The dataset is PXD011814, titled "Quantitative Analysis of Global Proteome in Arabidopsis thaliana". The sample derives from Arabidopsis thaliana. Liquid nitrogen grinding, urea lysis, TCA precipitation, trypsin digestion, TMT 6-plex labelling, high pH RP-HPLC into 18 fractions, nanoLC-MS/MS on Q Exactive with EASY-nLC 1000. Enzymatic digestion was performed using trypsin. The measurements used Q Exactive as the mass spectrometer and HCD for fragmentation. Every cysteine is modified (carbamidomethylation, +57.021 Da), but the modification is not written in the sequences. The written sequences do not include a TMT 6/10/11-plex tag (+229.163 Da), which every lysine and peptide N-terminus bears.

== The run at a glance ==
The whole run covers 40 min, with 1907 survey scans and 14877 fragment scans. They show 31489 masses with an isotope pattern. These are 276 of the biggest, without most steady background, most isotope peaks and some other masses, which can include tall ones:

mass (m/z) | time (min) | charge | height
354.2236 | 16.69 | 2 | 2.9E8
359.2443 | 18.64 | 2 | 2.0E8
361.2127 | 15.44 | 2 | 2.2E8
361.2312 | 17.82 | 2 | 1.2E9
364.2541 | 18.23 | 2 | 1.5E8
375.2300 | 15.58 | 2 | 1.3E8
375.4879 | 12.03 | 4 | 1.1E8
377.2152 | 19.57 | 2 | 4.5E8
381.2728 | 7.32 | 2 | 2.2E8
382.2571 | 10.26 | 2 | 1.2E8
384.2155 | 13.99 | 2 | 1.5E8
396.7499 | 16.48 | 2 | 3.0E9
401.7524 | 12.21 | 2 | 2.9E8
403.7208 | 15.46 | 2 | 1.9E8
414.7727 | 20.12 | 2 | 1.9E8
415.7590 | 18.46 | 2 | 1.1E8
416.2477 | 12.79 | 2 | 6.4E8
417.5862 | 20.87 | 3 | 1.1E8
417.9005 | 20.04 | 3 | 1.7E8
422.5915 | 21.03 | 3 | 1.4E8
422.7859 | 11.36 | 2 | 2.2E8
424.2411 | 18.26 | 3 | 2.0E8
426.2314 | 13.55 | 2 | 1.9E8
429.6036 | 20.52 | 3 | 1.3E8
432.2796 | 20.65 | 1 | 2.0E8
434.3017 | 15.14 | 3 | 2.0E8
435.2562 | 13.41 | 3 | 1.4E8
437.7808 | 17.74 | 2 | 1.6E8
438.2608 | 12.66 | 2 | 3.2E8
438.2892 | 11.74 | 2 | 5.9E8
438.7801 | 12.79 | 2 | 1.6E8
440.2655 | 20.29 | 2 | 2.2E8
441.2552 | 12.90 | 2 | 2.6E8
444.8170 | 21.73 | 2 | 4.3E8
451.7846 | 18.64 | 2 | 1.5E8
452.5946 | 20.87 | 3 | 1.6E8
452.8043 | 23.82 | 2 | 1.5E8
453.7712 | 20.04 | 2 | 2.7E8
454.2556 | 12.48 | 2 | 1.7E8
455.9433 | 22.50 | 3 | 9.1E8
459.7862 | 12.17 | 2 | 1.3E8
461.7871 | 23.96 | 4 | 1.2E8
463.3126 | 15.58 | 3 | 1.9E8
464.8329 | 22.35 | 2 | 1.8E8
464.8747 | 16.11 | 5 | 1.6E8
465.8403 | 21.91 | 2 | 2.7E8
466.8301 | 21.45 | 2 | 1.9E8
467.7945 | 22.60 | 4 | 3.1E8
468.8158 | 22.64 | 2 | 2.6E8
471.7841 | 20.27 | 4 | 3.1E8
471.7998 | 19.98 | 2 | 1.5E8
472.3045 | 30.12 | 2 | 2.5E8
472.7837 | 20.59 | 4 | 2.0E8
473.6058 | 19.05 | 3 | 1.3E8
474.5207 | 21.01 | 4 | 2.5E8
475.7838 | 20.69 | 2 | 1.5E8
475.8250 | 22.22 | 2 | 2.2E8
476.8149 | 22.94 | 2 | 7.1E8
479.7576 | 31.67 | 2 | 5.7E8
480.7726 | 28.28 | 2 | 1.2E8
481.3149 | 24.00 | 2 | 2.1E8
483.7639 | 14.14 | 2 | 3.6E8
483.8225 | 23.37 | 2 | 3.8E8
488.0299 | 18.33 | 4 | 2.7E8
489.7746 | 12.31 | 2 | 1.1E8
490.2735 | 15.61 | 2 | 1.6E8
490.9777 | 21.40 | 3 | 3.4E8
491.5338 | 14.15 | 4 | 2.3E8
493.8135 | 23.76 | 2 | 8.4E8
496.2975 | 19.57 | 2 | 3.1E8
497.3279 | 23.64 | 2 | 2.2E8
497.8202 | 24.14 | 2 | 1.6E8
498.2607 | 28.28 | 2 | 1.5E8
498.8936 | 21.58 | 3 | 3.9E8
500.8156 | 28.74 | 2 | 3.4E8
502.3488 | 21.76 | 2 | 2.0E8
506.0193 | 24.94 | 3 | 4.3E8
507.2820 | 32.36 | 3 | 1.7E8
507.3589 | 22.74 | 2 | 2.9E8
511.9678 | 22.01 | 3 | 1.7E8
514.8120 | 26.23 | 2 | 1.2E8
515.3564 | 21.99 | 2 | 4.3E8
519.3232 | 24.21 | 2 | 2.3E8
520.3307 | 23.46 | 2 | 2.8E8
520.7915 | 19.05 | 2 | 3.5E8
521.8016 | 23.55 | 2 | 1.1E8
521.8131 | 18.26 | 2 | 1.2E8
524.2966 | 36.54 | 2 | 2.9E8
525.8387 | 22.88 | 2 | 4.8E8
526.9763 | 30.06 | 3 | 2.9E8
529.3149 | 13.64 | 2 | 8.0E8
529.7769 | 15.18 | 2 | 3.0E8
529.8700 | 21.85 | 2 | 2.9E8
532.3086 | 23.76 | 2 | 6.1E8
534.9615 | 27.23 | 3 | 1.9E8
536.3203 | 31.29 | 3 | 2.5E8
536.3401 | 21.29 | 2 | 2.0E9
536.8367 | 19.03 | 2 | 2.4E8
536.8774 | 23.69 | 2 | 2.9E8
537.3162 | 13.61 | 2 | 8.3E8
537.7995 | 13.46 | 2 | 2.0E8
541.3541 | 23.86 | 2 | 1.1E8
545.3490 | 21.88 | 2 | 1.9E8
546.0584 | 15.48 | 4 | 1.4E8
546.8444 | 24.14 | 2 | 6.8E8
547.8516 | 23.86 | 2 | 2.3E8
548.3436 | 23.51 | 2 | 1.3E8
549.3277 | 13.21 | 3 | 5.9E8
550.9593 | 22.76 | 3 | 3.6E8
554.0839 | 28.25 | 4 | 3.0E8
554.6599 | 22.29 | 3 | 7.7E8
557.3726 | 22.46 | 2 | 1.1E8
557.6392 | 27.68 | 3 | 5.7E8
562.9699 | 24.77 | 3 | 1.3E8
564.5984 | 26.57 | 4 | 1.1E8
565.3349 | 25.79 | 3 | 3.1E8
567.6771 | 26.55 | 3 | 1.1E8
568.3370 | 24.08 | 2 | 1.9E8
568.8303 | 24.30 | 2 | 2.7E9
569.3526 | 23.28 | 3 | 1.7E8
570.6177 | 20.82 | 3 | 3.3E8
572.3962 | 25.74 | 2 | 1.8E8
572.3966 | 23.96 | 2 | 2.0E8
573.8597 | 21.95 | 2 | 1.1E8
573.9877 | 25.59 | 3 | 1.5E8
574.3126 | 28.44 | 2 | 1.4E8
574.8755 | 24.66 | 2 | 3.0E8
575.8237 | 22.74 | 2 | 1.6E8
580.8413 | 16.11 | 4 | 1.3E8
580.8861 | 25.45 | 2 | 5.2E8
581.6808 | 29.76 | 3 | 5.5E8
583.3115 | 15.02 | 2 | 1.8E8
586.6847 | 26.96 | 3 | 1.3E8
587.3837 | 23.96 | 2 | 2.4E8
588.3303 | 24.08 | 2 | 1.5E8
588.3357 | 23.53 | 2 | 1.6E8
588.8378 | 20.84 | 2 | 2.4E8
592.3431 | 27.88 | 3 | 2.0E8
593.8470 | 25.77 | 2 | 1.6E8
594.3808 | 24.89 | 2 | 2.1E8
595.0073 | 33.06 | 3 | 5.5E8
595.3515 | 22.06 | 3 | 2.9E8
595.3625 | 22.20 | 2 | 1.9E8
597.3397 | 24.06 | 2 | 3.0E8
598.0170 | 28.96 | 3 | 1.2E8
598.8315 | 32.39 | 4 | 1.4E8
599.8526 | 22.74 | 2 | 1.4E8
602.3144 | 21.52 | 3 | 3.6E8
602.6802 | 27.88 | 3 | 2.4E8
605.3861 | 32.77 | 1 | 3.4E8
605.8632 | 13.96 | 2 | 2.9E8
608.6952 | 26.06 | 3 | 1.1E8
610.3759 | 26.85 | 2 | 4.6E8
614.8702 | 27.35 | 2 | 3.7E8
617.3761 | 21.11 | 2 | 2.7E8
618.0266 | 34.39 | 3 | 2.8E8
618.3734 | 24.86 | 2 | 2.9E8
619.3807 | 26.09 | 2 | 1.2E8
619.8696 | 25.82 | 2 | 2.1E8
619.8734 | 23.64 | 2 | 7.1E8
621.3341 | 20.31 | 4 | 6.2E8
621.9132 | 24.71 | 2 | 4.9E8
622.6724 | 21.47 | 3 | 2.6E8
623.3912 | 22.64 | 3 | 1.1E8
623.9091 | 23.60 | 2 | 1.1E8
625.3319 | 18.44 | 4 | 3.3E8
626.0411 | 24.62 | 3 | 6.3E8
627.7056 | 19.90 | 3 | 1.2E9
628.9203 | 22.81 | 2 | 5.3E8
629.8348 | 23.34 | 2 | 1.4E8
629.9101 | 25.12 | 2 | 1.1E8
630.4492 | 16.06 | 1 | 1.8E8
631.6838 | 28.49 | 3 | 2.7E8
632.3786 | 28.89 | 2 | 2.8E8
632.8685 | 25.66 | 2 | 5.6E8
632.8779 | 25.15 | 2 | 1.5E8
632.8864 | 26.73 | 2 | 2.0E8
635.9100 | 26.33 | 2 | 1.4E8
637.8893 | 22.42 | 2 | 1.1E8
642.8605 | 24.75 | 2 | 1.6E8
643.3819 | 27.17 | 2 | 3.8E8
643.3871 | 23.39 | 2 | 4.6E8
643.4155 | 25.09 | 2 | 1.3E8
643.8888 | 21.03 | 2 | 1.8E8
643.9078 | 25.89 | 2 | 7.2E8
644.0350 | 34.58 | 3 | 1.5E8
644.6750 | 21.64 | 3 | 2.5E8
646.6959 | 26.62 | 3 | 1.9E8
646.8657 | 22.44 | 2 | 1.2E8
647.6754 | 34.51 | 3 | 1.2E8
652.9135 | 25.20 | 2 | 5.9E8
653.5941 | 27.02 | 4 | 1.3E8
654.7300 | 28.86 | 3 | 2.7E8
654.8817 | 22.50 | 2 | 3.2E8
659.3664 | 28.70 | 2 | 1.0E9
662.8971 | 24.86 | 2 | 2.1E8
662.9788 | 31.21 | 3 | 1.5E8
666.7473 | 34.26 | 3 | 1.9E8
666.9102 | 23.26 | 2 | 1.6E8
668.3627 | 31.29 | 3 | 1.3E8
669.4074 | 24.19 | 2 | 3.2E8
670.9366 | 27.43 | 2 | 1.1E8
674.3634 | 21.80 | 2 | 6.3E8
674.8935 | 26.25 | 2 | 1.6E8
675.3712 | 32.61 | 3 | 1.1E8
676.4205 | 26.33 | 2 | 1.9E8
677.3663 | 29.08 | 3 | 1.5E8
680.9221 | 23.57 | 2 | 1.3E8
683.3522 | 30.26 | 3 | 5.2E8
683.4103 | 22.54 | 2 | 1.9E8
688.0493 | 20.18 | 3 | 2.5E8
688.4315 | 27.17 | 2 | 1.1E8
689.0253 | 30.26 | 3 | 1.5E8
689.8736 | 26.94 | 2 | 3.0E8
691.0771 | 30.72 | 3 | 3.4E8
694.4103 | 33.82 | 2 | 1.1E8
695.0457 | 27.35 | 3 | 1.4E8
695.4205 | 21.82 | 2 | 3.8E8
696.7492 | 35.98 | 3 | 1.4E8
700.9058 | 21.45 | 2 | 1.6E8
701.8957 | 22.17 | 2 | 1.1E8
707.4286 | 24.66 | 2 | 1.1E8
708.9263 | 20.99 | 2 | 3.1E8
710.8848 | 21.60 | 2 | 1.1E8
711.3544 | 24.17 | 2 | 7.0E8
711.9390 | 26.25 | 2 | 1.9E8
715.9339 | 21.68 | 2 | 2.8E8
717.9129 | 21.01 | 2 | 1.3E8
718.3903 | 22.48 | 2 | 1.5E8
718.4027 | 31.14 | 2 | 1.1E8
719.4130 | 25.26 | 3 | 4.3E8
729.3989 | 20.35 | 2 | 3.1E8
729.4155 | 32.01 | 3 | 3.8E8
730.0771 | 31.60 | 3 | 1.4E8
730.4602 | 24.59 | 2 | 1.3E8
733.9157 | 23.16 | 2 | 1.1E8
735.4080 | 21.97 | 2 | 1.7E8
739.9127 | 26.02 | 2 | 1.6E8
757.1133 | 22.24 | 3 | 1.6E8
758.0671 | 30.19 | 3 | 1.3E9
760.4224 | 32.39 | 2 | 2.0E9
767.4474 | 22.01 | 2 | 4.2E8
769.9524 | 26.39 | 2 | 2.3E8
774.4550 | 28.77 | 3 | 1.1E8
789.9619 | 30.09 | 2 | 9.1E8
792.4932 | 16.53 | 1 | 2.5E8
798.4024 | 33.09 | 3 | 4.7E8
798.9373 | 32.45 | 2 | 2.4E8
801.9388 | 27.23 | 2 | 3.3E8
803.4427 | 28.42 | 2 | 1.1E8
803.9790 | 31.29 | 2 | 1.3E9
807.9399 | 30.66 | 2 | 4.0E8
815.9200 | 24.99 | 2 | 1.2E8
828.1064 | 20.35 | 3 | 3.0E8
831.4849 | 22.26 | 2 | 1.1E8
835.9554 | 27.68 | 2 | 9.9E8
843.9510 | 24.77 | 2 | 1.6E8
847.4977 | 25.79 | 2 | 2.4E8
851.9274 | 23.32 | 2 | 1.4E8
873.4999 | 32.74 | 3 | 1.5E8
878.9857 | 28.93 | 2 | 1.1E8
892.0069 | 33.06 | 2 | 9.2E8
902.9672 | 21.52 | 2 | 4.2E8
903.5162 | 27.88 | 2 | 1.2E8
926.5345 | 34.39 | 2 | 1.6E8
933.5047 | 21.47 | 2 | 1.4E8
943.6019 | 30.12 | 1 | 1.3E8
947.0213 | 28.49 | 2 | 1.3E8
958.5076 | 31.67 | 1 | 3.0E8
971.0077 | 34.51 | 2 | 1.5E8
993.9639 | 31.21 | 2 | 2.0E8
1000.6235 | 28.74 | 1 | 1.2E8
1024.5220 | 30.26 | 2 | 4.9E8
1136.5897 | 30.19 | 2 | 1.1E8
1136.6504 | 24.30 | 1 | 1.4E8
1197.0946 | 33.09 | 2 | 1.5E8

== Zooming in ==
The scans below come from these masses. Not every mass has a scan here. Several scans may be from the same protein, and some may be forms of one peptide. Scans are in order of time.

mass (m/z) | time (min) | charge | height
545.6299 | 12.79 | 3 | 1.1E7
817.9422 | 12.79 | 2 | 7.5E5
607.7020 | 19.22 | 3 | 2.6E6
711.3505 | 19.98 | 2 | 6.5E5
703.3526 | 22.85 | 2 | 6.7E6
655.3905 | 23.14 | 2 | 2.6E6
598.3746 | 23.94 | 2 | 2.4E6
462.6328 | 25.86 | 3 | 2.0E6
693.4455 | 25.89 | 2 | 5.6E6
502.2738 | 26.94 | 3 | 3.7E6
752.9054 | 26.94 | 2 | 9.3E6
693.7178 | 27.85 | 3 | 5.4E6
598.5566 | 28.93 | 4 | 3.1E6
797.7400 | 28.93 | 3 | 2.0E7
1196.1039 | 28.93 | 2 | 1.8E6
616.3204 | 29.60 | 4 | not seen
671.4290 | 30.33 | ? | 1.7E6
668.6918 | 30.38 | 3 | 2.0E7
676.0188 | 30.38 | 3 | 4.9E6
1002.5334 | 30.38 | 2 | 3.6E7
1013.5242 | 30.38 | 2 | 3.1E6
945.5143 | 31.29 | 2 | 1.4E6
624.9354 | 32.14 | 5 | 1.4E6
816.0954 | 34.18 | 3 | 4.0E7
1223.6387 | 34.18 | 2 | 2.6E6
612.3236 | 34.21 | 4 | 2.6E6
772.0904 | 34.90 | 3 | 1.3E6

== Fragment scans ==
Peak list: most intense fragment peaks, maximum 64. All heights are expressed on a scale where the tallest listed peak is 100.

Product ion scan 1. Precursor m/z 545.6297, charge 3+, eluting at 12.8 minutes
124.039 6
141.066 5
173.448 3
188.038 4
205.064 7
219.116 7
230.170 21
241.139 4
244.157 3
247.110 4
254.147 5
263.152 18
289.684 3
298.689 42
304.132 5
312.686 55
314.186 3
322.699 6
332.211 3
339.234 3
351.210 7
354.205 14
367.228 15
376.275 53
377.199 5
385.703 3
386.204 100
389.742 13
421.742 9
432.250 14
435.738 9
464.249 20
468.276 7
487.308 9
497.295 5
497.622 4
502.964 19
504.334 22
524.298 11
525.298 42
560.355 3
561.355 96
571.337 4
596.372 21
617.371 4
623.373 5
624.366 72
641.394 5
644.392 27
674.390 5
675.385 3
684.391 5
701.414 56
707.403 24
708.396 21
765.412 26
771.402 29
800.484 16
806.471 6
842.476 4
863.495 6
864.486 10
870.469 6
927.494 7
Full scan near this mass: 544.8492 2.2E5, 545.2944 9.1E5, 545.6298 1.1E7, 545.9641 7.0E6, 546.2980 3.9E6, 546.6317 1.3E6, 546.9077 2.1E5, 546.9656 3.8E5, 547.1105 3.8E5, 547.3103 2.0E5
Ions assigned: int. GM(ox) = 205.064; int. VM(ox)-CO = 219.116; intact tag = 230.170; y2-NH3++ = 244.157; int. VM(ox) = 247.110; b3-H2O++ = 254.147; b3++ = 263.152; int. GVM(ox) = 304.132; b4++ = 312.686; a1 = 339.234; b1 = 367.228; y1 = 376.275; b5-H2O++ = 377.199; b5++ = 386.204; b6++ = 435.738; b7++ = 464.249; b2 = 468.276; y2-NH3 = 487.308; y2 = 504.334; precursor-CH4SO+++ = 524.298; b3 = 525.298; y3 = 561.355; a4 = 596.372; b4 = 624.366; y4-CH4SO = 644.392; y5-CH4SO = 701.414; b5-CH4SO = 707.403; y4 = 708.396; y5 = 765.412; b5 = 771.402; y6-CH4SO = 800.484; b6-CH4SO = 806.471; a6 = 842.476; b7-CH4SO = 863.495; y6 = 864.486; b6 = 870.469; b7 = 927.494
Ranking: {"HTGVM(ox)VGM(ox)GQK": 0.99}

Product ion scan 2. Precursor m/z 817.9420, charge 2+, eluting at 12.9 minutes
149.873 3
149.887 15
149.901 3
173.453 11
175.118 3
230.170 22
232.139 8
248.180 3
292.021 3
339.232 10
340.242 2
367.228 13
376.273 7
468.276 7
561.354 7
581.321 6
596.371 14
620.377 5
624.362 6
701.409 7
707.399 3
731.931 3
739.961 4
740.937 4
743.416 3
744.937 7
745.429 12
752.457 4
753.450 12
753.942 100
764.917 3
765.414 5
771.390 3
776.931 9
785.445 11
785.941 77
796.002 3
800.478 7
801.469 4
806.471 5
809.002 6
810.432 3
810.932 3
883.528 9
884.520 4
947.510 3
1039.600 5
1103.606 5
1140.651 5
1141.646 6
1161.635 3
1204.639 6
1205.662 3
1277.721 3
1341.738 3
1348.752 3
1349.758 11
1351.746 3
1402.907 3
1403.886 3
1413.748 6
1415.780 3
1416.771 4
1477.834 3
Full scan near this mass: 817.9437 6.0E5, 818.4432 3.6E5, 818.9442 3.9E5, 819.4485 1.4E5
The same neutral mass as scan 1, at another charge and at about the same time. Recurring here: that scan's b1, b2, b4, b5, y1, y3 and y5.
Ions assigned: intact tag = 230.170; a1 = 339.232; b1 = 367.228; y1 = 376.273; b2 = 468.276; y3 = 561.354; a4 = 596.371; b4 = 624.362; y5-CH4SO = 701.409; b5-CH4SO = 707.399; y5 = 765.414; b5 = 771.390; precursor-CH4SO++ = 785.941; y6-CH4SO = 800.478; b6-CH4SO = 806.471; y7-CH4SO = 947.510; y9-CH4SO = 1103.606
Ranking: {"HTGVM(ox)VGM(ox)GQK": 0.90}

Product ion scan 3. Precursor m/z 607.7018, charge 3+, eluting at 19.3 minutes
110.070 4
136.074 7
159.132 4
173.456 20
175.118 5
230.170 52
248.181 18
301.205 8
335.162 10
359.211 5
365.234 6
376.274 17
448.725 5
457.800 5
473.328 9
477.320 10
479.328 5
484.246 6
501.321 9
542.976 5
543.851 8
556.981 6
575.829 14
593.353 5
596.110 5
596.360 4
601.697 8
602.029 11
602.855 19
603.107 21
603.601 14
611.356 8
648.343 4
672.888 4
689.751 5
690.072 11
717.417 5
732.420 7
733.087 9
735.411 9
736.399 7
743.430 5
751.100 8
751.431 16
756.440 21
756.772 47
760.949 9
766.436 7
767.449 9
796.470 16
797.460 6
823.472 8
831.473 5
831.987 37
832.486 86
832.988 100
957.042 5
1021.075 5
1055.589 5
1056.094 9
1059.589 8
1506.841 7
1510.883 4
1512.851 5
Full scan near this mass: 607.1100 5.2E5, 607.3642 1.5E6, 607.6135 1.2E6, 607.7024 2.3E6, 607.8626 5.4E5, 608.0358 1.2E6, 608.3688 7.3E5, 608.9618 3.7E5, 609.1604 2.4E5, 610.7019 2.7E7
Ions assigned: intact tag = 230.170; b1 = 301.205; y1 = 376.274; a3 = 473.328; y2 = 477.320; b5++ = 479.328; b3 = 501.321; b6++ = 543.851; precursor-H2O+++ = 601.697; precursor-NH3+++ = 602.029; y6-NH3++ = 602.855; y6++ = 611.356; b8++ = 672.888; y4 = 735.411; y9++ = 760.949
Ranking: {"ASLVKEEETK": 0.99}

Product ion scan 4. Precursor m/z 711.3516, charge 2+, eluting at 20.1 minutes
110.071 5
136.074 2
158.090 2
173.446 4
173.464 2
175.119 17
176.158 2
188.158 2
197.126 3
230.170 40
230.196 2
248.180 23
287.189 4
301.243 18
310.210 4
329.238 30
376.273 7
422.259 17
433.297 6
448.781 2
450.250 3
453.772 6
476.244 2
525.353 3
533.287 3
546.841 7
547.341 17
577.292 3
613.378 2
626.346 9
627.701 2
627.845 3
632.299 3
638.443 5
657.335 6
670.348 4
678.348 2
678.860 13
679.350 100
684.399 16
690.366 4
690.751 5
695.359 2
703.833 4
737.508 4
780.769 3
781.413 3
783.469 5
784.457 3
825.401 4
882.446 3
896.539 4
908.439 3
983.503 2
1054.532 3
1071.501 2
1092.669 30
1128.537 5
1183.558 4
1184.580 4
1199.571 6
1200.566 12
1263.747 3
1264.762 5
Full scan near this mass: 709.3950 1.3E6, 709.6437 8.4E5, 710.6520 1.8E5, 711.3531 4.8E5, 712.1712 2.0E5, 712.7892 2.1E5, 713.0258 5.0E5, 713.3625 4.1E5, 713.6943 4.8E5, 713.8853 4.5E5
Ions assigned: Y immonium = 136.074; y1-NH3 = 158.090; y1 = 175.119; intact tag = 230.170; b1 = 287.189; a2 = 422.259; b2 = 450.250; y4 = 476.244; b3-CH4SO = 533.287; y5 = 577.292; y6 = 678.348; precursor-CH4SO++ = 679.350; y7 = 825.401; y8-CH4SO = 908.439; b7-CH4SO = 983.503; b8-CH4SO = 1054.532; y9-CH4SO = 1071.501
Ranking: {"GYM(ox)FTTTAER": 0.90}

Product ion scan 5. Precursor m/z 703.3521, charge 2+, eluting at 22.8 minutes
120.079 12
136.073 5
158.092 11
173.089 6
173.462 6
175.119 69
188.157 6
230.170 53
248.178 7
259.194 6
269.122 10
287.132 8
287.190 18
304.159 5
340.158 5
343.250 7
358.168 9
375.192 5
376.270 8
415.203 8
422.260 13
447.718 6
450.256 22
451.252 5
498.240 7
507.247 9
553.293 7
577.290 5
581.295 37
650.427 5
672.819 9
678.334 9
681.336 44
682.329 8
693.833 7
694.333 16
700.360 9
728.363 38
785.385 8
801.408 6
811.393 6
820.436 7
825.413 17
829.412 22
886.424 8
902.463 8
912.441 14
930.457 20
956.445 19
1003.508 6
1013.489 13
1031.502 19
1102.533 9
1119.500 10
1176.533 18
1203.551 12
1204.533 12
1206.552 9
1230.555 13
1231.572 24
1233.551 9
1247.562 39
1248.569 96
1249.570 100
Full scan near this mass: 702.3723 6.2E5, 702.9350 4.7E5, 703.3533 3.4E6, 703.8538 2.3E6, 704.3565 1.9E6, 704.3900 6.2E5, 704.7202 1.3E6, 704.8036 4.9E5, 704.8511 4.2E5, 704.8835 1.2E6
Against scan 4, this peptide measures about 16.00 Da lighter. The peaks in common include scan 4's b1, b2, y1, y5, y6 and y7.
Ions assigned: F immonium = 120.079; Y immonium = 136.073; y1-NH3 = 158.092; int. TA = 173.089; y1 = 175.119; intact tag = 230.170; a1 = 259.194; y2-NH3 = 287.132; b1 = 287.190; y2 = 304.159; y3-NH3 = 358.168; y3 = 375.192; a2 = 422.260; b2 = 450.256; a3 = 553.293; y5 = 577.290; b3 = 581.295; y6 = 678.334; precursor-H2O++ = 694.333; b4 = 728.363; a5 = 801.408; b5-H2O = 811.393; y7 = 825.413; b5 = 829.412; a6 = 902.463; b6-H2O = 912.441; b6 = 930.457; y8 = 956.445; a7 = 1003.508; b7-H2O = 1013.489; b7 = 1031.502; b8 = 1102.533; y9 = 1119.500; b9 = 1231.572
Ranking: {"GYMFTTTAER": 0.99}

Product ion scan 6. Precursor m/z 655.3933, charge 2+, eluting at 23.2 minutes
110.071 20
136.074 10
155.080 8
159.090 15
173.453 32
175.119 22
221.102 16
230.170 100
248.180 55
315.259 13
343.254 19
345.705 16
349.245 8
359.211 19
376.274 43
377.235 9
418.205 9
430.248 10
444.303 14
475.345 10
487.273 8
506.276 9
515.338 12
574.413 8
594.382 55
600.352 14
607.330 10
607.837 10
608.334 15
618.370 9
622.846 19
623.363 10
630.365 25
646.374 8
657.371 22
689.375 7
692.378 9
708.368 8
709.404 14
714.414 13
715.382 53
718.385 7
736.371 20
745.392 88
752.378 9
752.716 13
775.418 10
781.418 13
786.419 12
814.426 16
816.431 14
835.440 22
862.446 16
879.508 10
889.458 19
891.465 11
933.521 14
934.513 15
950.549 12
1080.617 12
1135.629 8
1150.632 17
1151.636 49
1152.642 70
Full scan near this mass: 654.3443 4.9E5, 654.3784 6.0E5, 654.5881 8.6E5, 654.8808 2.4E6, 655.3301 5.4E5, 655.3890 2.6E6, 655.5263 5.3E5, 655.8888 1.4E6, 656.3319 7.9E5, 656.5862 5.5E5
Ions assigned: intact tag = 230.170; a1 = 349.245; y1 = 376.274; b1 = 377.235; y2 = 475.345; b2 = 506.276; y3 = 574.413; b3 = 607.330; b4 = 736.371; b5 = 835.440; b6 = 934.513
Ranking: {"FETEVVK": 0.90}

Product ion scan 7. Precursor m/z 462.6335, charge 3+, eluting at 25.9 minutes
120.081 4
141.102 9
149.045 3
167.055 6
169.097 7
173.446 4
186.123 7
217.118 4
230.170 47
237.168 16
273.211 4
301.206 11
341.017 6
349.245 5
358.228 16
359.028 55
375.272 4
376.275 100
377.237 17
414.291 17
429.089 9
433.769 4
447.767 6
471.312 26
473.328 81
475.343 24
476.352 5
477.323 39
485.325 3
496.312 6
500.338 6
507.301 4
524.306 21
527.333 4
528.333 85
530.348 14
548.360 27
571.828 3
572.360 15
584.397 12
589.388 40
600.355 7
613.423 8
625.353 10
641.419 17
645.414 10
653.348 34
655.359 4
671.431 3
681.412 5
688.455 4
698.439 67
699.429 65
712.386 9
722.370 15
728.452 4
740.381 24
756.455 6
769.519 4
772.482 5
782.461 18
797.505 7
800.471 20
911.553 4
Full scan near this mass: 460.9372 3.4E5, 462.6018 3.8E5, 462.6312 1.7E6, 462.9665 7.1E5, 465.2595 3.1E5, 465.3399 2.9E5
Ions assigned: intact tag = 230.170; a1 = 273.211; b1 = 301.206; y1 = 376.275; b2 = 414.291; y2 = 475.343; a3 = 500.338; b3 = 528.333; y3-NH3 = 572.360; y3 = 589.388; a4 = 613.423; b4 = 641.419; y4-NH3 = 671.431; b5-NH3 = 681.412; y4 = 688.455; b5 = 698.439; y5-NH3 = 728.452; b6 = 797.505; b7 = 911.553
Ranking: {"ALNLGVNVK": 0.99}
Likely co-fragmented peptide: FFESPATK, 3+, precursor 462.27. Ions: y2 = 477.323; b2 = 524.306; y3 = 548.360; y4 = 645.414; b3 = 653.348; b4 = 740.381

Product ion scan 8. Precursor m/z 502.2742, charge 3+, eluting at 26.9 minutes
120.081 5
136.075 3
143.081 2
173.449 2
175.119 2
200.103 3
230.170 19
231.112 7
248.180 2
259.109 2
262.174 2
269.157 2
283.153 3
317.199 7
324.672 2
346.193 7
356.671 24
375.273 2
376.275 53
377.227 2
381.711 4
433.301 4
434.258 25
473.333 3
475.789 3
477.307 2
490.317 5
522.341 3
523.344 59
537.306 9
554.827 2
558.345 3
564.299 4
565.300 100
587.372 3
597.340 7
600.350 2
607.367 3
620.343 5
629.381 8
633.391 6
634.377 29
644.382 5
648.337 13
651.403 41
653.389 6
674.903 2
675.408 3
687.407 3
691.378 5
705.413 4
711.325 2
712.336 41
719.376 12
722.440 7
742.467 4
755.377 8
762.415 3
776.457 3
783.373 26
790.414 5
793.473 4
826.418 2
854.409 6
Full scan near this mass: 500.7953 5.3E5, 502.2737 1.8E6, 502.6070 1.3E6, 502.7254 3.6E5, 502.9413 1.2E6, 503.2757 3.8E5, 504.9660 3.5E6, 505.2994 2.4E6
Ions assigned: F immonium = 120.081; int. AA = 143.081; int. AQ = 200.103; intact tag = 230.170; y2++ = 262.174; y1 = 376.275; b2 = 434.258; y2 = 523.344; a3 = 537.306; b3 = 565.300; y3-H2O = 633.391; y3-NH3 = 634.377; b4-CH4SO = 648.337; y3 = 651.403; y4-NH3 = 705.413; b4 = 712.336; b5-CH4SO = 719.376; y4 = 722.440; a5 = 755.377; y5-NH3 = 776.457; b5 = 783.373; b6-CH4SO = 790.414; y5 = 793.473; a6 = 826.418; b6 = 854.409
Ranking: {"FGMM(ox)AAQFK": 0.99}

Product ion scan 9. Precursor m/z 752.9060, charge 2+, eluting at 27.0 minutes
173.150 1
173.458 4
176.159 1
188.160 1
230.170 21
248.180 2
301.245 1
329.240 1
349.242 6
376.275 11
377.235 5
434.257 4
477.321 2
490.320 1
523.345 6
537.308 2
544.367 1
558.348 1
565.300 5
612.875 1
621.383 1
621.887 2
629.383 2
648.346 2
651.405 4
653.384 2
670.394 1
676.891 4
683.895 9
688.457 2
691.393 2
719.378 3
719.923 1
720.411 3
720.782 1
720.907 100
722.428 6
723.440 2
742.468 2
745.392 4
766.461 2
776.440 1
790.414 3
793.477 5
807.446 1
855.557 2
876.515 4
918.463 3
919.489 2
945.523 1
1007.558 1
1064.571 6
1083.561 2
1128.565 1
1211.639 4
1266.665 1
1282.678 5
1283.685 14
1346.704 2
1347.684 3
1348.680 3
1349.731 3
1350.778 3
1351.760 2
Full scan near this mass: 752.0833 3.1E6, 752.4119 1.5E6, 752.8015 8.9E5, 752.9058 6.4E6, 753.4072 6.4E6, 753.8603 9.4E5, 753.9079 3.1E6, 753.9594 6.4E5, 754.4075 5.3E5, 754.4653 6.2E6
The same neutral mass as scan 8, at another charge and at about the same time. Shared peaks include that scan's b2, b3, y1, y2, y3, y4 and y5.
Ions assigned: intact tag = 230.170; a1 = 349.242; y1 = 376.275; b1 = 377.235; b2 = 434.257; y2 = 523.345; a3 = 537.308; b3 = 565.300; y3 = 651.405; b5-CH4SO = 719.378; precursor-CH4SO++ = 720.907; y4 = 722.428; y5-NH3 = 776.440; b6-CH4SO = 790.414; y5 = 793.477; y6-CH4SO = 876.515; b7-CH4SO = 918.463; y7-CH4SO = 1007.558; y8-CH4SO = 1064.571; y8 = 1128.565
Ranking: {"FGMM(ox)AAQFK": 0.98}

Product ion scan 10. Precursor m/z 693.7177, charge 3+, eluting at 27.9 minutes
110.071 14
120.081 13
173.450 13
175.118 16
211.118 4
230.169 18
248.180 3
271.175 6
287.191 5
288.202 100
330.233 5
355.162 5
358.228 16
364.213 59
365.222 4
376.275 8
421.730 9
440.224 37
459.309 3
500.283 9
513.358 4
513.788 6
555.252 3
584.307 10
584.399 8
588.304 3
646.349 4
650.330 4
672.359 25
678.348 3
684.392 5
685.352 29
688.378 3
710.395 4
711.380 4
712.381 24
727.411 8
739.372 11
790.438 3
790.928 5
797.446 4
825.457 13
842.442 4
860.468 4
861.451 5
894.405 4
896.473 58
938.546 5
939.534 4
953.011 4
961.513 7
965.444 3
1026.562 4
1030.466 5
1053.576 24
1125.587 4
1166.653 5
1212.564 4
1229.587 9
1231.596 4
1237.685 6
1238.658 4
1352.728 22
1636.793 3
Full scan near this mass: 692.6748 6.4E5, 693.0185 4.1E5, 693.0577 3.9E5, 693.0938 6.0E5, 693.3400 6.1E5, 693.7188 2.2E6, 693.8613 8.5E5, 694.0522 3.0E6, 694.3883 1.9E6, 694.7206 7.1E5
Ions assigned: y1 = 175.118; intact tag = 230.169; y2-NH3 = 271.175; b1 = 287.191; y2 = 288.202; a2 = 330.233; int. PEQ = 355.162; b2 = 358.228; y6++ = 364.213; y7++ = 421.730; int. N(deam)ARP = 440.224; y4 = 500.283; y9++ = 513.788; y12++ = 684.392; y6-NH3 = 710.395; b5 = 712.381; y6 = 727.411; b13++ = 790.438; b6 = 825.457; y7 = 842.442; y15++ = 861.451; b15++ = 896.473; b7 = 938.546; b16++ = 953.011; y9 = 1026.562; b8 = 1053.576; b9 = 1166.653; b10 = 1237.685; b11 = 1352.728
Ranking: {"GAPEQILDLAN(deam)ARPDLR": 0.99}

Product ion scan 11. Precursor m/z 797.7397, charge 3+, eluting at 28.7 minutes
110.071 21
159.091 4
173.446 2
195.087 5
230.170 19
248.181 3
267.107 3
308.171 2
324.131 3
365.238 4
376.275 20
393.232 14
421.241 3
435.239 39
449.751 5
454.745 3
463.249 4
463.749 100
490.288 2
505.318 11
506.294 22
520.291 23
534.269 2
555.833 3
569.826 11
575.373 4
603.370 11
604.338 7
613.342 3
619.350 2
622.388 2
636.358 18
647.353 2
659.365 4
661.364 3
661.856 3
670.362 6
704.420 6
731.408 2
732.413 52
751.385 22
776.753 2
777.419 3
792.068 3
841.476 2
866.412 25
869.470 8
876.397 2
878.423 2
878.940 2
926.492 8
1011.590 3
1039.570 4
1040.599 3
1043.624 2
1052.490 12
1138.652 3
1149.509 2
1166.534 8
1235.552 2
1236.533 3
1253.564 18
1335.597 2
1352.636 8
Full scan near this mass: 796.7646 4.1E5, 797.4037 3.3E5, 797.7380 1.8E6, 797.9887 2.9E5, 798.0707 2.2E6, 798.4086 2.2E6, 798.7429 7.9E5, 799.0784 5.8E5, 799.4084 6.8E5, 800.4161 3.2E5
Ions assigned: H immonium = 110.071; W immonium = 159.091; int. HG = 195.087; intact tag = 230.170; int. EH = 267.107; int. HGI = 308.171; int. EHG = 324.131; a1 = 365.238; y1 = 376.275; b1 = 393.232; b5++ = 435.239; b6-H2O++ = 454.745; b6++ = 463.749; b2 = 490.288; y2 = 505.318; b7++ = 520.291; int. PIEHG = 534.269; b8++ = 569.826; a3 = 575.373; b3 = 603.370; b9-H2O++ = 604.338; b9++ = 613.342; y3 = 636.358; int. PIEHGI = 647.353; b10-H2O++ = 661.364; b10-NH3++ = 661.856; b10++ = 670.362; a4 = 704.420; b4 = 732.413; y4 = 751.385; precursor-NH3+++ = 792.068; a5 = 841.476; y5 = 866.412; b5 = 869.470; b13++ = 878.423; b6 = 926.492; b7 = 1039.570; y6 = 1052.490; b8 = 1138.652; y7-NH3 = 1149.509; y7 = 1166.534; y8-H2O = 1235.552; y8-NH3 = 1236.533; y8 = 1253.564; y9-NH3 = 1335.597; y9 = 1352.636
Ranking: {"YPIEHGIVSNWDDMEK": 0.99}

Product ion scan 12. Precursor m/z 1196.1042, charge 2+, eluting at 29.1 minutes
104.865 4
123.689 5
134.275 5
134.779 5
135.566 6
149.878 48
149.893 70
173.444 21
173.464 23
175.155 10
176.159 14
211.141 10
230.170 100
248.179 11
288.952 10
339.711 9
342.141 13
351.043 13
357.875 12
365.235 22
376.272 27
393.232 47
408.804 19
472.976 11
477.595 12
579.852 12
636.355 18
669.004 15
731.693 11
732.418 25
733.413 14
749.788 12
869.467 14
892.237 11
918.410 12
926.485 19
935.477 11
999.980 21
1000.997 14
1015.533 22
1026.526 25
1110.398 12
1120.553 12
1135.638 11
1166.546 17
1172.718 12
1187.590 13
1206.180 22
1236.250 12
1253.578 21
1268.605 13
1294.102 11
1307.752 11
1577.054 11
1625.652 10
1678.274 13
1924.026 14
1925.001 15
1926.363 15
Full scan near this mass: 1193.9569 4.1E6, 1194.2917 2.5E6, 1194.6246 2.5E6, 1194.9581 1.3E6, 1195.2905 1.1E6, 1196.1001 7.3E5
The same neutral mass as scan 11, in a different charge state and at about the same time. Shared peaks include scan 11's b1, b4, b5, b6, y1, y3, y7 and y8.
Ions assigned: intact tag = 230.170; a1 = 365.235; y1 = 376.272; b1 = 393.232; y3 = 636.355; b4 = 732.418; b5 = 869.467; b6 = 926.485; y15++ = 999.980; y7 = 1166.546; precursor-NH3++ = 1187.590; y8 = 1253.578
Ranking: {"YPIEHGIVSNWDDMEK": 0.99}

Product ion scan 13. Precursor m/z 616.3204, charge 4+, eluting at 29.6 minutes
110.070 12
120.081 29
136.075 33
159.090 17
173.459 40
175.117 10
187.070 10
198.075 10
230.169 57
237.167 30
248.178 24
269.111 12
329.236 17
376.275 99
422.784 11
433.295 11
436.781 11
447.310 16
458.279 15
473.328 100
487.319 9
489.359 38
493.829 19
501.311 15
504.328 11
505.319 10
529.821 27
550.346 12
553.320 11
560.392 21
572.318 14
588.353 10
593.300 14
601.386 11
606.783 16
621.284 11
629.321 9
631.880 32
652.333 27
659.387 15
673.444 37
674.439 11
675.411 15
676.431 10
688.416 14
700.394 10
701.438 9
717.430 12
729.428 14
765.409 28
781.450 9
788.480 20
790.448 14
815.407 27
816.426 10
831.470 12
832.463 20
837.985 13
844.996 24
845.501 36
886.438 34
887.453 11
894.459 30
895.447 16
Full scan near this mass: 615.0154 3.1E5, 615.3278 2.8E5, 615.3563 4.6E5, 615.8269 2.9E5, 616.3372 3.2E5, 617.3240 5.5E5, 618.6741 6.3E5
Ions assigned: intact tag = 230.169; y2++ = 237.167; b1 = 329.236; y1 = 376.275; b2 = 458.279; y2 = 473.328; b3 = 572.318; y3 = 588.353; y4 = 659.387; b5 = 815.407; b6 = 886.438
Ranking: {"VENQDAIDAAMVGM(ox)LADPK": 0.60, "VENQDAIDAAM(ox)VGMLADPK": 0.40}

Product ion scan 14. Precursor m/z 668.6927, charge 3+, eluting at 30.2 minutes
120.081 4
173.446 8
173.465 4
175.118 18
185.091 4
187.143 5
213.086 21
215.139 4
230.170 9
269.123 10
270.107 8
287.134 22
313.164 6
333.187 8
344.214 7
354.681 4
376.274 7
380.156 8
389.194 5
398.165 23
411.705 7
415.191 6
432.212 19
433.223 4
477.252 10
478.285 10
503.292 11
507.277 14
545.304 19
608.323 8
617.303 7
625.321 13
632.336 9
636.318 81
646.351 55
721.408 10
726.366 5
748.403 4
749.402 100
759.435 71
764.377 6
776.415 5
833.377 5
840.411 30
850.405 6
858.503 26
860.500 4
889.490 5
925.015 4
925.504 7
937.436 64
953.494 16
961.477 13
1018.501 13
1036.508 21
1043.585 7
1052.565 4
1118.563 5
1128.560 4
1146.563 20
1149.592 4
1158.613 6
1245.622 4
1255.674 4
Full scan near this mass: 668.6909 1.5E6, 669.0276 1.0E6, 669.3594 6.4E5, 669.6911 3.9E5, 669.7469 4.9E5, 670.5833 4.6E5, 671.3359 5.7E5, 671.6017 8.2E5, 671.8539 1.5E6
Ions assigned: y1 = 175.118; int. PD-CO = 185.091; int. IT-CO = 187.143; int. PD = 213.086; int. IT = 215.139; intact tag = 230.170; int. PDG = 270.107; y2-NH3 = 287.134; b1 = 344.214; int. PDGQ = 398.165; y4-NH3 = 415.191; b2 = 507.277; y5 = 545.304; a3 = 608.323; b3 = 636.318; y6 = 646.351; a4 = 721.408; b4 = 749.402; y7 = 759.435; y8 = 858.503; b6 = 961.477; b7 = 1018.501; y10 = 1043.585; a8 = 1118.563; b8-H2O = 1128.560; b8 = 1146.563; y11 = 1158.613; b9 = 1245.622; y12 = 1255.674
Ranking: {"NYELPDGQVITIGAER": 0.99}

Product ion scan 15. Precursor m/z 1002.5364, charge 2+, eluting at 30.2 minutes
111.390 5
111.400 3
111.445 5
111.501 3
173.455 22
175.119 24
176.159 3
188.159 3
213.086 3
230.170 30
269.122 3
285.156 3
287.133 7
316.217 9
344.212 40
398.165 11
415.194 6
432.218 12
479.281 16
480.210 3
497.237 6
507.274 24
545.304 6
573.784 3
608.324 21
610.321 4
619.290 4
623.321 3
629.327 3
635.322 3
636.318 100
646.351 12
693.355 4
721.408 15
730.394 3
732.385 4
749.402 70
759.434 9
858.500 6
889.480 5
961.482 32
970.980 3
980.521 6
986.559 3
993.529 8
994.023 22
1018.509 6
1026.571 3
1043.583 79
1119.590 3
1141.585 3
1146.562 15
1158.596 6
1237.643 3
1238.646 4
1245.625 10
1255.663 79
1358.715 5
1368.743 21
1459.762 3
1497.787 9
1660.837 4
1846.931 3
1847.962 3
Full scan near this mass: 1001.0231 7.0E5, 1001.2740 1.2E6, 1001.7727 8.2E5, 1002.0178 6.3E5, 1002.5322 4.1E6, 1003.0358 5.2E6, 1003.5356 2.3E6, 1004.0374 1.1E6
Same neutral mass as scan 14, in a different charge state and at about the same time. Shared peaks include scan 14's b9, y1, y5, y6, y7, y8, y10 and y12.
Ions assigned: y1 = 175.119; int. PD = 213.086; intact tag = 230.170; int. GQV = 285.156; y2-NH3 = 287.133; a1 = 316.217; b1 = 344.212; int. PDGQ = 398.165; y4-NH3 = 415.194; y4 = 432.218; a2 = 479.281; int. PDGQV = 497.237; b2 = 507.274; y5 = 545.304; a3 = 608.324; int. PDGQVI = 610.321; b3-NH3 = 619.290; y6-NH3 = 629.327; b3 = 636.318; y6 = 646.351; a4 = 721.408; b4 = 749.402; y7 = 759.434; y8 = 858.500; b6 = 961.482; y9 = 986.559; precursor-H2O++ = 993.529; precursor-NH3++ = 994.023; b7 = 1018.509; y10 = 1043.583; y11-NH3 = 1141.585; b8 = 1146.562; y12-H2O = 1237.643; y12-NH3 = 1238.646; b9 = 1245.625; y12 = 1255.663; b10 = 1358.715; y13 = 1368.743; b11 = 1459.762; y14 = 1497.787; y15 = 1660.837
Ranking: {"NYELPDGQVITIGAER": 0.99}

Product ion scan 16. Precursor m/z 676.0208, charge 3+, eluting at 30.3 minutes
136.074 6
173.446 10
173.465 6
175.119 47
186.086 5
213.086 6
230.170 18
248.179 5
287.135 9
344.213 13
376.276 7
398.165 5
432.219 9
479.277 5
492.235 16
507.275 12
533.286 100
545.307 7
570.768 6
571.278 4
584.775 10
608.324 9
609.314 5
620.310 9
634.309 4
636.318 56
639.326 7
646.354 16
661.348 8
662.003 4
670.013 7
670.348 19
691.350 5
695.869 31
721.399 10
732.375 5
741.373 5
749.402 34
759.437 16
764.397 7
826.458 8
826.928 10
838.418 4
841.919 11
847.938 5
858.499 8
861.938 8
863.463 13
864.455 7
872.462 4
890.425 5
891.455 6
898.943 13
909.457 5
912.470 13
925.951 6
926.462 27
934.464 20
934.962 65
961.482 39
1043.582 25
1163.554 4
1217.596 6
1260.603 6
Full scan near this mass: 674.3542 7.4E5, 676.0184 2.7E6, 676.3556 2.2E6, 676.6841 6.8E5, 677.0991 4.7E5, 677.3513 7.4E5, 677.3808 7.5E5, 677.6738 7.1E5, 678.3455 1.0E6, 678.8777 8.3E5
Compared with scan 15, this peptide measures about 21.98 Da heavier. Shared peaks include scan 15's b4, y1, y4, y5, y6, y7, y8 and y10.
Ions assigned: Y immonium = 136.074; y1 = 175.119; int. GQ = 186.086; intact tag = 230.170; y2-NH3 = 287.135; b1 = 344.213; y4 = 432.219; a2 = 479.277; b2 = 507.275; y5 = 545.307; a3 = 608.324; b3 = 636.318; y12++ = 639.326; y6 = 646.354; precursor-H2O+++ = 670.013; precursor-NH3+++ = 670.348; y13++ = 695.869; b4-NH3 = 732.375; b4 = 749.402; y7 = 759.437; y15++ = 841.919; y8 = 858.499; y10 = 1043.582
Ranking: {"NYELPDGQVITIGAER, carrying a sodium ion in place of a proton (+21.982 Da) at an undetermined site": 0.90}

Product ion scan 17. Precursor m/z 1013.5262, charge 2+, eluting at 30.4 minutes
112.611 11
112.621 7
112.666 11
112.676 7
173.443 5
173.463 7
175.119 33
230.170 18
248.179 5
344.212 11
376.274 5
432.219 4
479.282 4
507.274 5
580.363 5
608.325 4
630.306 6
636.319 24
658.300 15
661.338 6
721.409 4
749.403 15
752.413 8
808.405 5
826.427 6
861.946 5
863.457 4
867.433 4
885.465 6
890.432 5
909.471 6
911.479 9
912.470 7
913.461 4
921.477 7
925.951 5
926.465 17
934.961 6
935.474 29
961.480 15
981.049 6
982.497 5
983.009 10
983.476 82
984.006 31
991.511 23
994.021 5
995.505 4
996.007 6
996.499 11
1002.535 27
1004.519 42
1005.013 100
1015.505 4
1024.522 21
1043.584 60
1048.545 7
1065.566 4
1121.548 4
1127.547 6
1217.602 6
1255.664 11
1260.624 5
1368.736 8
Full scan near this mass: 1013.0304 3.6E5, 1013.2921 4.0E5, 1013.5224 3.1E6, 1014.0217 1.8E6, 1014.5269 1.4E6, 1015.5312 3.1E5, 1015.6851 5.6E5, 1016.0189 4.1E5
Ions assigned: y1 = 175.119; intact tag = 230.170; b1 = 344.212; y4 = 432.219; a2 = 479.282; b2 = 507.274; a3 = 630.306; b3 = 658.300; precursor-H2O++ = 1004.519; precursor-NH3++ = 1005.013; y10 = 1043.584; y12 = 1255.664; y13 = 1368.736
Ranking: {"NYELPDGQVITIGAER, carrying a sodium ion in place of a proton (+21.982 Da) at an undetermined site": 0.40}

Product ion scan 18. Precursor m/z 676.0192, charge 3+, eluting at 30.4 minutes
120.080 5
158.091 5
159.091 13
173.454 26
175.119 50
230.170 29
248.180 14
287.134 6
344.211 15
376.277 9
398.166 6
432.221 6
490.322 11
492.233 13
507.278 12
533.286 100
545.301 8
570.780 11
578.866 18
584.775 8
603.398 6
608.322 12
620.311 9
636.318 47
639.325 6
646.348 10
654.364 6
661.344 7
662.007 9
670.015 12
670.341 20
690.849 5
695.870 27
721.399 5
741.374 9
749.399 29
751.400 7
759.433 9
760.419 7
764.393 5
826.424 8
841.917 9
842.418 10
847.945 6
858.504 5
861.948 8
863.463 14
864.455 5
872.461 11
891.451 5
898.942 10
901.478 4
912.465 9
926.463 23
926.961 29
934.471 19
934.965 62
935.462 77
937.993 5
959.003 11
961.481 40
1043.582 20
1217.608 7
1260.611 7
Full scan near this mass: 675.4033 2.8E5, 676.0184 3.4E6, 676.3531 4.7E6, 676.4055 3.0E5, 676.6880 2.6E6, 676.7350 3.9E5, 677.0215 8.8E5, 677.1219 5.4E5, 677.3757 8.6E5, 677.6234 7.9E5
The same precursor as scan 16 and at about the same time. Recurring here: that scan's y5, y6, y7, y8, y10, y12++, y13++ and y15++.
Ions assigned: y1-NH3 = 158.091; y1 = 175.119; intact tag = 230.170; y2-NH3 = 287.134; b1 = 344.211; y4 = 432.221; b2 = 507.278; y5 = 545.301; a3 = 608.322; b3 = 636.318; y12++ = 639.325; y6 = 646.348; precursor-H2O+++ = 670.015; precursor-NH3+++ = 670.341; y13++ = 695.870; b4 = 749.399; y7 = 759.433; y15++ = 841.917; y15++ isotope = 842.418; y8 = 858.504; y10 = 1043.582; y12-NH3 = 1260.611
Ranking: {"NYELPDGQVITIGAER with a sodium ion in place of a proton (+21.982 Da) (unlocalised)": 0.90}

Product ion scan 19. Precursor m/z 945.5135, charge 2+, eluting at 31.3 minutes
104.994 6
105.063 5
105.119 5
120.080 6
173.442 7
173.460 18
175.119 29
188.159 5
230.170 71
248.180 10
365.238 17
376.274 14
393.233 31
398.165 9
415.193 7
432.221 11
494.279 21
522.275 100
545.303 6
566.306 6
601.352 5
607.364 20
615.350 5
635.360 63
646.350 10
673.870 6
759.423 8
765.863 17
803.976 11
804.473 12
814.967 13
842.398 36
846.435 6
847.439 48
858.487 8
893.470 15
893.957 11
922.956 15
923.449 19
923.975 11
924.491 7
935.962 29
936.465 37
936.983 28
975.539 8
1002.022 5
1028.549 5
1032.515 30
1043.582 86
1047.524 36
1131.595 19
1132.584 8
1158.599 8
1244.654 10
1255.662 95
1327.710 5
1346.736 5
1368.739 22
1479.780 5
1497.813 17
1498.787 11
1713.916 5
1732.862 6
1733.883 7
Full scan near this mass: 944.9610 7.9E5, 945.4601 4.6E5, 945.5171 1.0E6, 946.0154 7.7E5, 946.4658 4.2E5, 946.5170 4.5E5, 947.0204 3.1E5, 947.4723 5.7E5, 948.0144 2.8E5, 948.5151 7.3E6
Relative to scan 14, this peptide measures about 114.04 Da lighter. Shared peaks include scan 14's y1, y5, y6, y10, y11 and y12. Shifted by that mass: scan 14's b2 to 393.233 (b1 here), b3 to 522.275 (b2 here), b4 to 635.360 (b3 here), b6 to 847.439 (b5 here), b8 to 1032.515 (b7 here).
Ions assigned: y1 = 175.119; intact tag = 230.170; a1 = 365.238; b1 = 393.233; int. PDGQ = 398.165; y4-NH3 = 415.193; y4 = 432.221; a2 = 494.279; b2 = 522.275; y5 = 545.303; a3 = 607.364; b3 = 635.360; y6 = 646.350; b5 = 847.439; b7 = 1032.515; y10 = 1043.582; b8 = 1131.595; y11 = 1158.599; y12 = 1255.662; b10-H2O = 1327.710; y13 = 1368.739; y14-H2O = 1479.780; b12-NH3 = 1498.787
Ranking: {"YELPDGQVITIGAER": 0.99}

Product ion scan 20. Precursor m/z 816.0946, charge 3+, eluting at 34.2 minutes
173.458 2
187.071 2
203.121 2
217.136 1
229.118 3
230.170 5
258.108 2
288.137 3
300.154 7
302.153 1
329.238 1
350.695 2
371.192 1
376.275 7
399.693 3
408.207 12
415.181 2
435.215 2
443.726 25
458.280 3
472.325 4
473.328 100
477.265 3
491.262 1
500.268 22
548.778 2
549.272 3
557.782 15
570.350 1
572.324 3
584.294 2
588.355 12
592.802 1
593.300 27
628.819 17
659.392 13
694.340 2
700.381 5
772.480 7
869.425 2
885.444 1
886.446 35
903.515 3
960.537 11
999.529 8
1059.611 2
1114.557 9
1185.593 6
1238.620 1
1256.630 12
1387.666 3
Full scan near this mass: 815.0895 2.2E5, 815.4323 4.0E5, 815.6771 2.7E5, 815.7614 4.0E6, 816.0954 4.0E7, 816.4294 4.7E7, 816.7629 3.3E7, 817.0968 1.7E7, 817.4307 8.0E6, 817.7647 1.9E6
Ions assigned: int. DA = 187.071; int. ID = 229.118; intact tag = 230.170; int. DAA = 258.108; int. MVG = 288.137; int. DAI = 300.154; int. AMV = 302.153; b1 = 329.238; int. AIDA = 371.192; y1 = 376.275; int. DAID = 415.181; b2 = 458.280; y2 = 473.328; y3-H2O = 570.350; b3 = 572.324; y3 = 588.355; y4 = 659.392; b4 = 700.381; y5 = 772.480; b6-NH3 = 869.425; b6 = 886.446; y6 = 903.515; y7 = 960.537; b7 = 999.529; y8 = 1059.611; b8 = 1114.557; b9 = 1185.593; b10-H2O = 1238.620; b10 = 1256.630; b11 = 1387.666
Ranking: {"VENQDAIDAAMVGMLADPK": 0.99}

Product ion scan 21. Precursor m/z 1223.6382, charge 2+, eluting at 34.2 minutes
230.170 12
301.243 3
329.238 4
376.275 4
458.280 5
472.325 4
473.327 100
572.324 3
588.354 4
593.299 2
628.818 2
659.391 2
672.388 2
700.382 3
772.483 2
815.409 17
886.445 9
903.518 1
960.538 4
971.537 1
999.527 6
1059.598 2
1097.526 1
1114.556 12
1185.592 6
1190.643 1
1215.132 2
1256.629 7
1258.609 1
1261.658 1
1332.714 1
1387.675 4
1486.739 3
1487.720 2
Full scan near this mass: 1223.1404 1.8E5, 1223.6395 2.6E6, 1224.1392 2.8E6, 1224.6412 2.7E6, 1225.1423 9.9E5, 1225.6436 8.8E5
The same neutral mass as scan 20, at another charge and at about the same time. Recurring here: that scan's b11, y1, y2, y3, y4, y6, y7 and y8.
Ions assigned: intact tag = 230.170; a1 = 301.243; b1 = 329.238; y1 = 376.275; b2 = 458.280; y2 = 473.327; b3 = 572.324; y3 = 588.354; y4 = 659.391; a4 = 672.388; b4 = 700.382; b5 = 815.409; b6 = 886.445; y6 = 903.518; y7 = 960.538; a7 = 971.537; b7 = 999.527; y8 = 1059.598; b8-NH3 = 1097.526; b8 = 1114.556; b9 = 1185.592; y9 = 1190.643; precursor-NH3++ = 1215.132; b10 = 1256.629; y11 = 1332.714; b11 = 1387.675; b12 = 1486.739
Ranking: {"VENQDAIDAAMVGMLADPK": 0.99}

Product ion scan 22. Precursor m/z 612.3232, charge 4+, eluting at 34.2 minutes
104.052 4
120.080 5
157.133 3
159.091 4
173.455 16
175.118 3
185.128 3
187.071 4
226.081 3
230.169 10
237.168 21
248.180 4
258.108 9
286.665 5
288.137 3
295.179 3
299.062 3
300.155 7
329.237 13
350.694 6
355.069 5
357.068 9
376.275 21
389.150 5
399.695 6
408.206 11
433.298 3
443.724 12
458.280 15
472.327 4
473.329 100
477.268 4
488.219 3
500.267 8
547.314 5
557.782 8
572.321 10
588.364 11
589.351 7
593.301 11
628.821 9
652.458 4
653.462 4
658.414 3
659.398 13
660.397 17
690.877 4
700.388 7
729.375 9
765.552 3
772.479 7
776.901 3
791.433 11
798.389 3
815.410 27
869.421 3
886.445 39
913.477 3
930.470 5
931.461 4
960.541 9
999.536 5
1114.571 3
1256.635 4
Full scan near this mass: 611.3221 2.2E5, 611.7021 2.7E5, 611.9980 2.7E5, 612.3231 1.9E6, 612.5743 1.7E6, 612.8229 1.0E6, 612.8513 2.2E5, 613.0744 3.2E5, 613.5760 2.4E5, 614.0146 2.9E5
Same neutral mass as scan 20, at another charge and at about the same time. The peaks in common include scan 20's b8, b10, y1, y2, y3, y4, y5 and y7.
Ions assigned: M immonium = 104.052; int. AI-CO = 157.133; int. AI = 185.128; int. DA = 187.071; intact tag = 230.169; y2++ = 237.168; int. DAA = 258.108; int. MVG = 288.137; int. DAI = 300.155; b1 = 329.237; y1 = 376.275; int. DAAM = 389.150; b2 = 458.280; y2 = 473.329; b3 = 572.321; y3 = 588.364; y4 = 659.398; b4 = 700.388; y5 = 772.479; b5-NH3 = 798.389; b5 = 815.410; b6-NH3 = 869.421; b6 = 886.445; y7 = 960.541; b7 = 999.536; b8 = 1114.571; b10 = 1256.635
Ranking: {"VENQDAIDAAMVGMLADPK": 0.99}

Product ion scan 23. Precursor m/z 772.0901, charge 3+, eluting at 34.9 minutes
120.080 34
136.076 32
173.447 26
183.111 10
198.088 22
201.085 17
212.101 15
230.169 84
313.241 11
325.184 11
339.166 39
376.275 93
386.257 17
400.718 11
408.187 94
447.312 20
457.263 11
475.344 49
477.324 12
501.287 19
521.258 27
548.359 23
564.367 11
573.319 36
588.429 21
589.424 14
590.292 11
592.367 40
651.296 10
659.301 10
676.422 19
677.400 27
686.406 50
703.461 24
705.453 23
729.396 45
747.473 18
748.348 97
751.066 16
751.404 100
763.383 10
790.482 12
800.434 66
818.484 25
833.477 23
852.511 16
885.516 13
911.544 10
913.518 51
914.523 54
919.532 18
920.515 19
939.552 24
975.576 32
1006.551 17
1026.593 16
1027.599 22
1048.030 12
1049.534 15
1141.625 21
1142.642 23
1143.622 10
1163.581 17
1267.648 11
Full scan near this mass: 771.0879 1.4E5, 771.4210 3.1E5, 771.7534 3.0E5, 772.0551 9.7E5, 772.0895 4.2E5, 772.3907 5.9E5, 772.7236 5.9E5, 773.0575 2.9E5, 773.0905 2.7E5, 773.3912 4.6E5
Ions assigned: Y immonium = 136.076; intact tag = 230.169; y1 = 376.275; y2 = 447.312; y3 = 548.359; b4 = 676.422; y4 = 677.400; y5 = 790.482; y6 = 919.532; b7 = 975.576
Ranking: {"LAYVALDYEQELETAK": 0.99}

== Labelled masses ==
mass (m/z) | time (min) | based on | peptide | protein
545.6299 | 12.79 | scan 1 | HTGVM(ox)VGM(ox)GQK | ACT7 (or a close relative)
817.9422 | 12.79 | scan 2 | HTGVM(ox)VGM(ox)GQK | ACT7 (or a close relative)
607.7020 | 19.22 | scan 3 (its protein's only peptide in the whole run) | ASLVKEEETK | CPSF100 (rests on one peptide)
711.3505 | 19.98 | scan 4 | GYM(ox)FTTTAER | ACT7 (or a close relative)
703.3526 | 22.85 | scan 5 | GYMFTTTAER | ACT7 (or a close relative)
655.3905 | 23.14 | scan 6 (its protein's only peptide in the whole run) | FETEVVK | At1g12200 (or a close relative) (rests on one peptide)
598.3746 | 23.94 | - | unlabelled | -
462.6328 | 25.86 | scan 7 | ALNLGVNVK | AHA1 (or a close relative)
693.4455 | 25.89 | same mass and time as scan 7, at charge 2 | ALNLGVNVK | AHA1 (or a close relative)
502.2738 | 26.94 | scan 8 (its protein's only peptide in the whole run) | FGMM(ox)AAQFK | FQR1 (or a close relative) (rests on one peptide)
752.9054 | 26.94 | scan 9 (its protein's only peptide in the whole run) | FGMM(ox)AAQFK | FQR1 (or a close relative) (rests on one peptide)
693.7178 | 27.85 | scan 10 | GAPEQILDLAN(deam)ARPDLR | AHA1
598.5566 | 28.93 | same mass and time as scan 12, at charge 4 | YPIEHGIVSNWDDMEK | ACT7 (or a close relative)
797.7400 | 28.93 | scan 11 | YPIEHGIVSNWDDMEK | ACT7 (or a close relative)
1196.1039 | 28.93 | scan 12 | YPIEHGIVSNWDDMEK | ACT7 (or a close relative)
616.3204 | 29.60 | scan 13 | VENQDAIDAAMVGM(ox)LADPK (site uncertain) | AHA1 (or a close relative)
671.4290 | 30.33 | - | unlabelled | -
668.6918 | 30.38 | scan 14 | NYELPDGQVITIGAER | ACT7 (or a close relative)
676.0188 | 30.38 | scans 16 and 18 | NYELPDGQVITIGAER plus a sodium ion in place of a proton (+21.982 Da), site not determined | ACT7 (or a close relative)
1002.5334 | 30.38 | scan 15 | NYELPDGQVITIGAER | ACT7 (or a close relative)
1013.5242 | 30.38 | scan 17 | NYELPDGQVITIGAER, carrying a sodium ion in place of a proton (+21.982 Da) at an undetermined site (only a guess) | ACT7 (or a close relative), if the peptide is right
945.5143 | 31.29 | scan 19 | YELPDGQVITIGAER | ACT7 (or a close relative)
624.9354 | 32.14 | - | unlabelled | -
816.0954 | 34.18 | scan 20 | VENQDAIDAAMVGMLADPK | AHA1 (or a close relative)
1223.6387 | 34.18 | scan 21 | VENQDAIDAAMVGMLADPK | AHA1 (or a close relative)
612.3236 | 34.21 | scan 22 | VENQDAIDAAMVGMLADPK | AHA1 (or a close relative)
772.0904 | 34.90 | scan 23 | LAYVALDYEQELETAK | ACT7

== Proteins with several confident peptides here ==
- Scans 1, 2, 4, 5, 11, 12, 14, 15, 16, 18, 19 and 23: 6 peptides of Actin-7 (ACT7, P53492). These scans cover residues 42-52, 71-86, 199-208, 218-233 and 241-256 of its 377 residues. 5 of the peptides could also come from a close relative. Scan 17 may belong here too.
- Scans 7, 10, 13, 20, 21 and 22: 3 peptides of ATPase 1, plasma membrane-type (AHA1, P20649). These scans cover residues 368-386, 424-440 and 500-508 of its 949 residues. 2 of the peptides could also come from a close relative.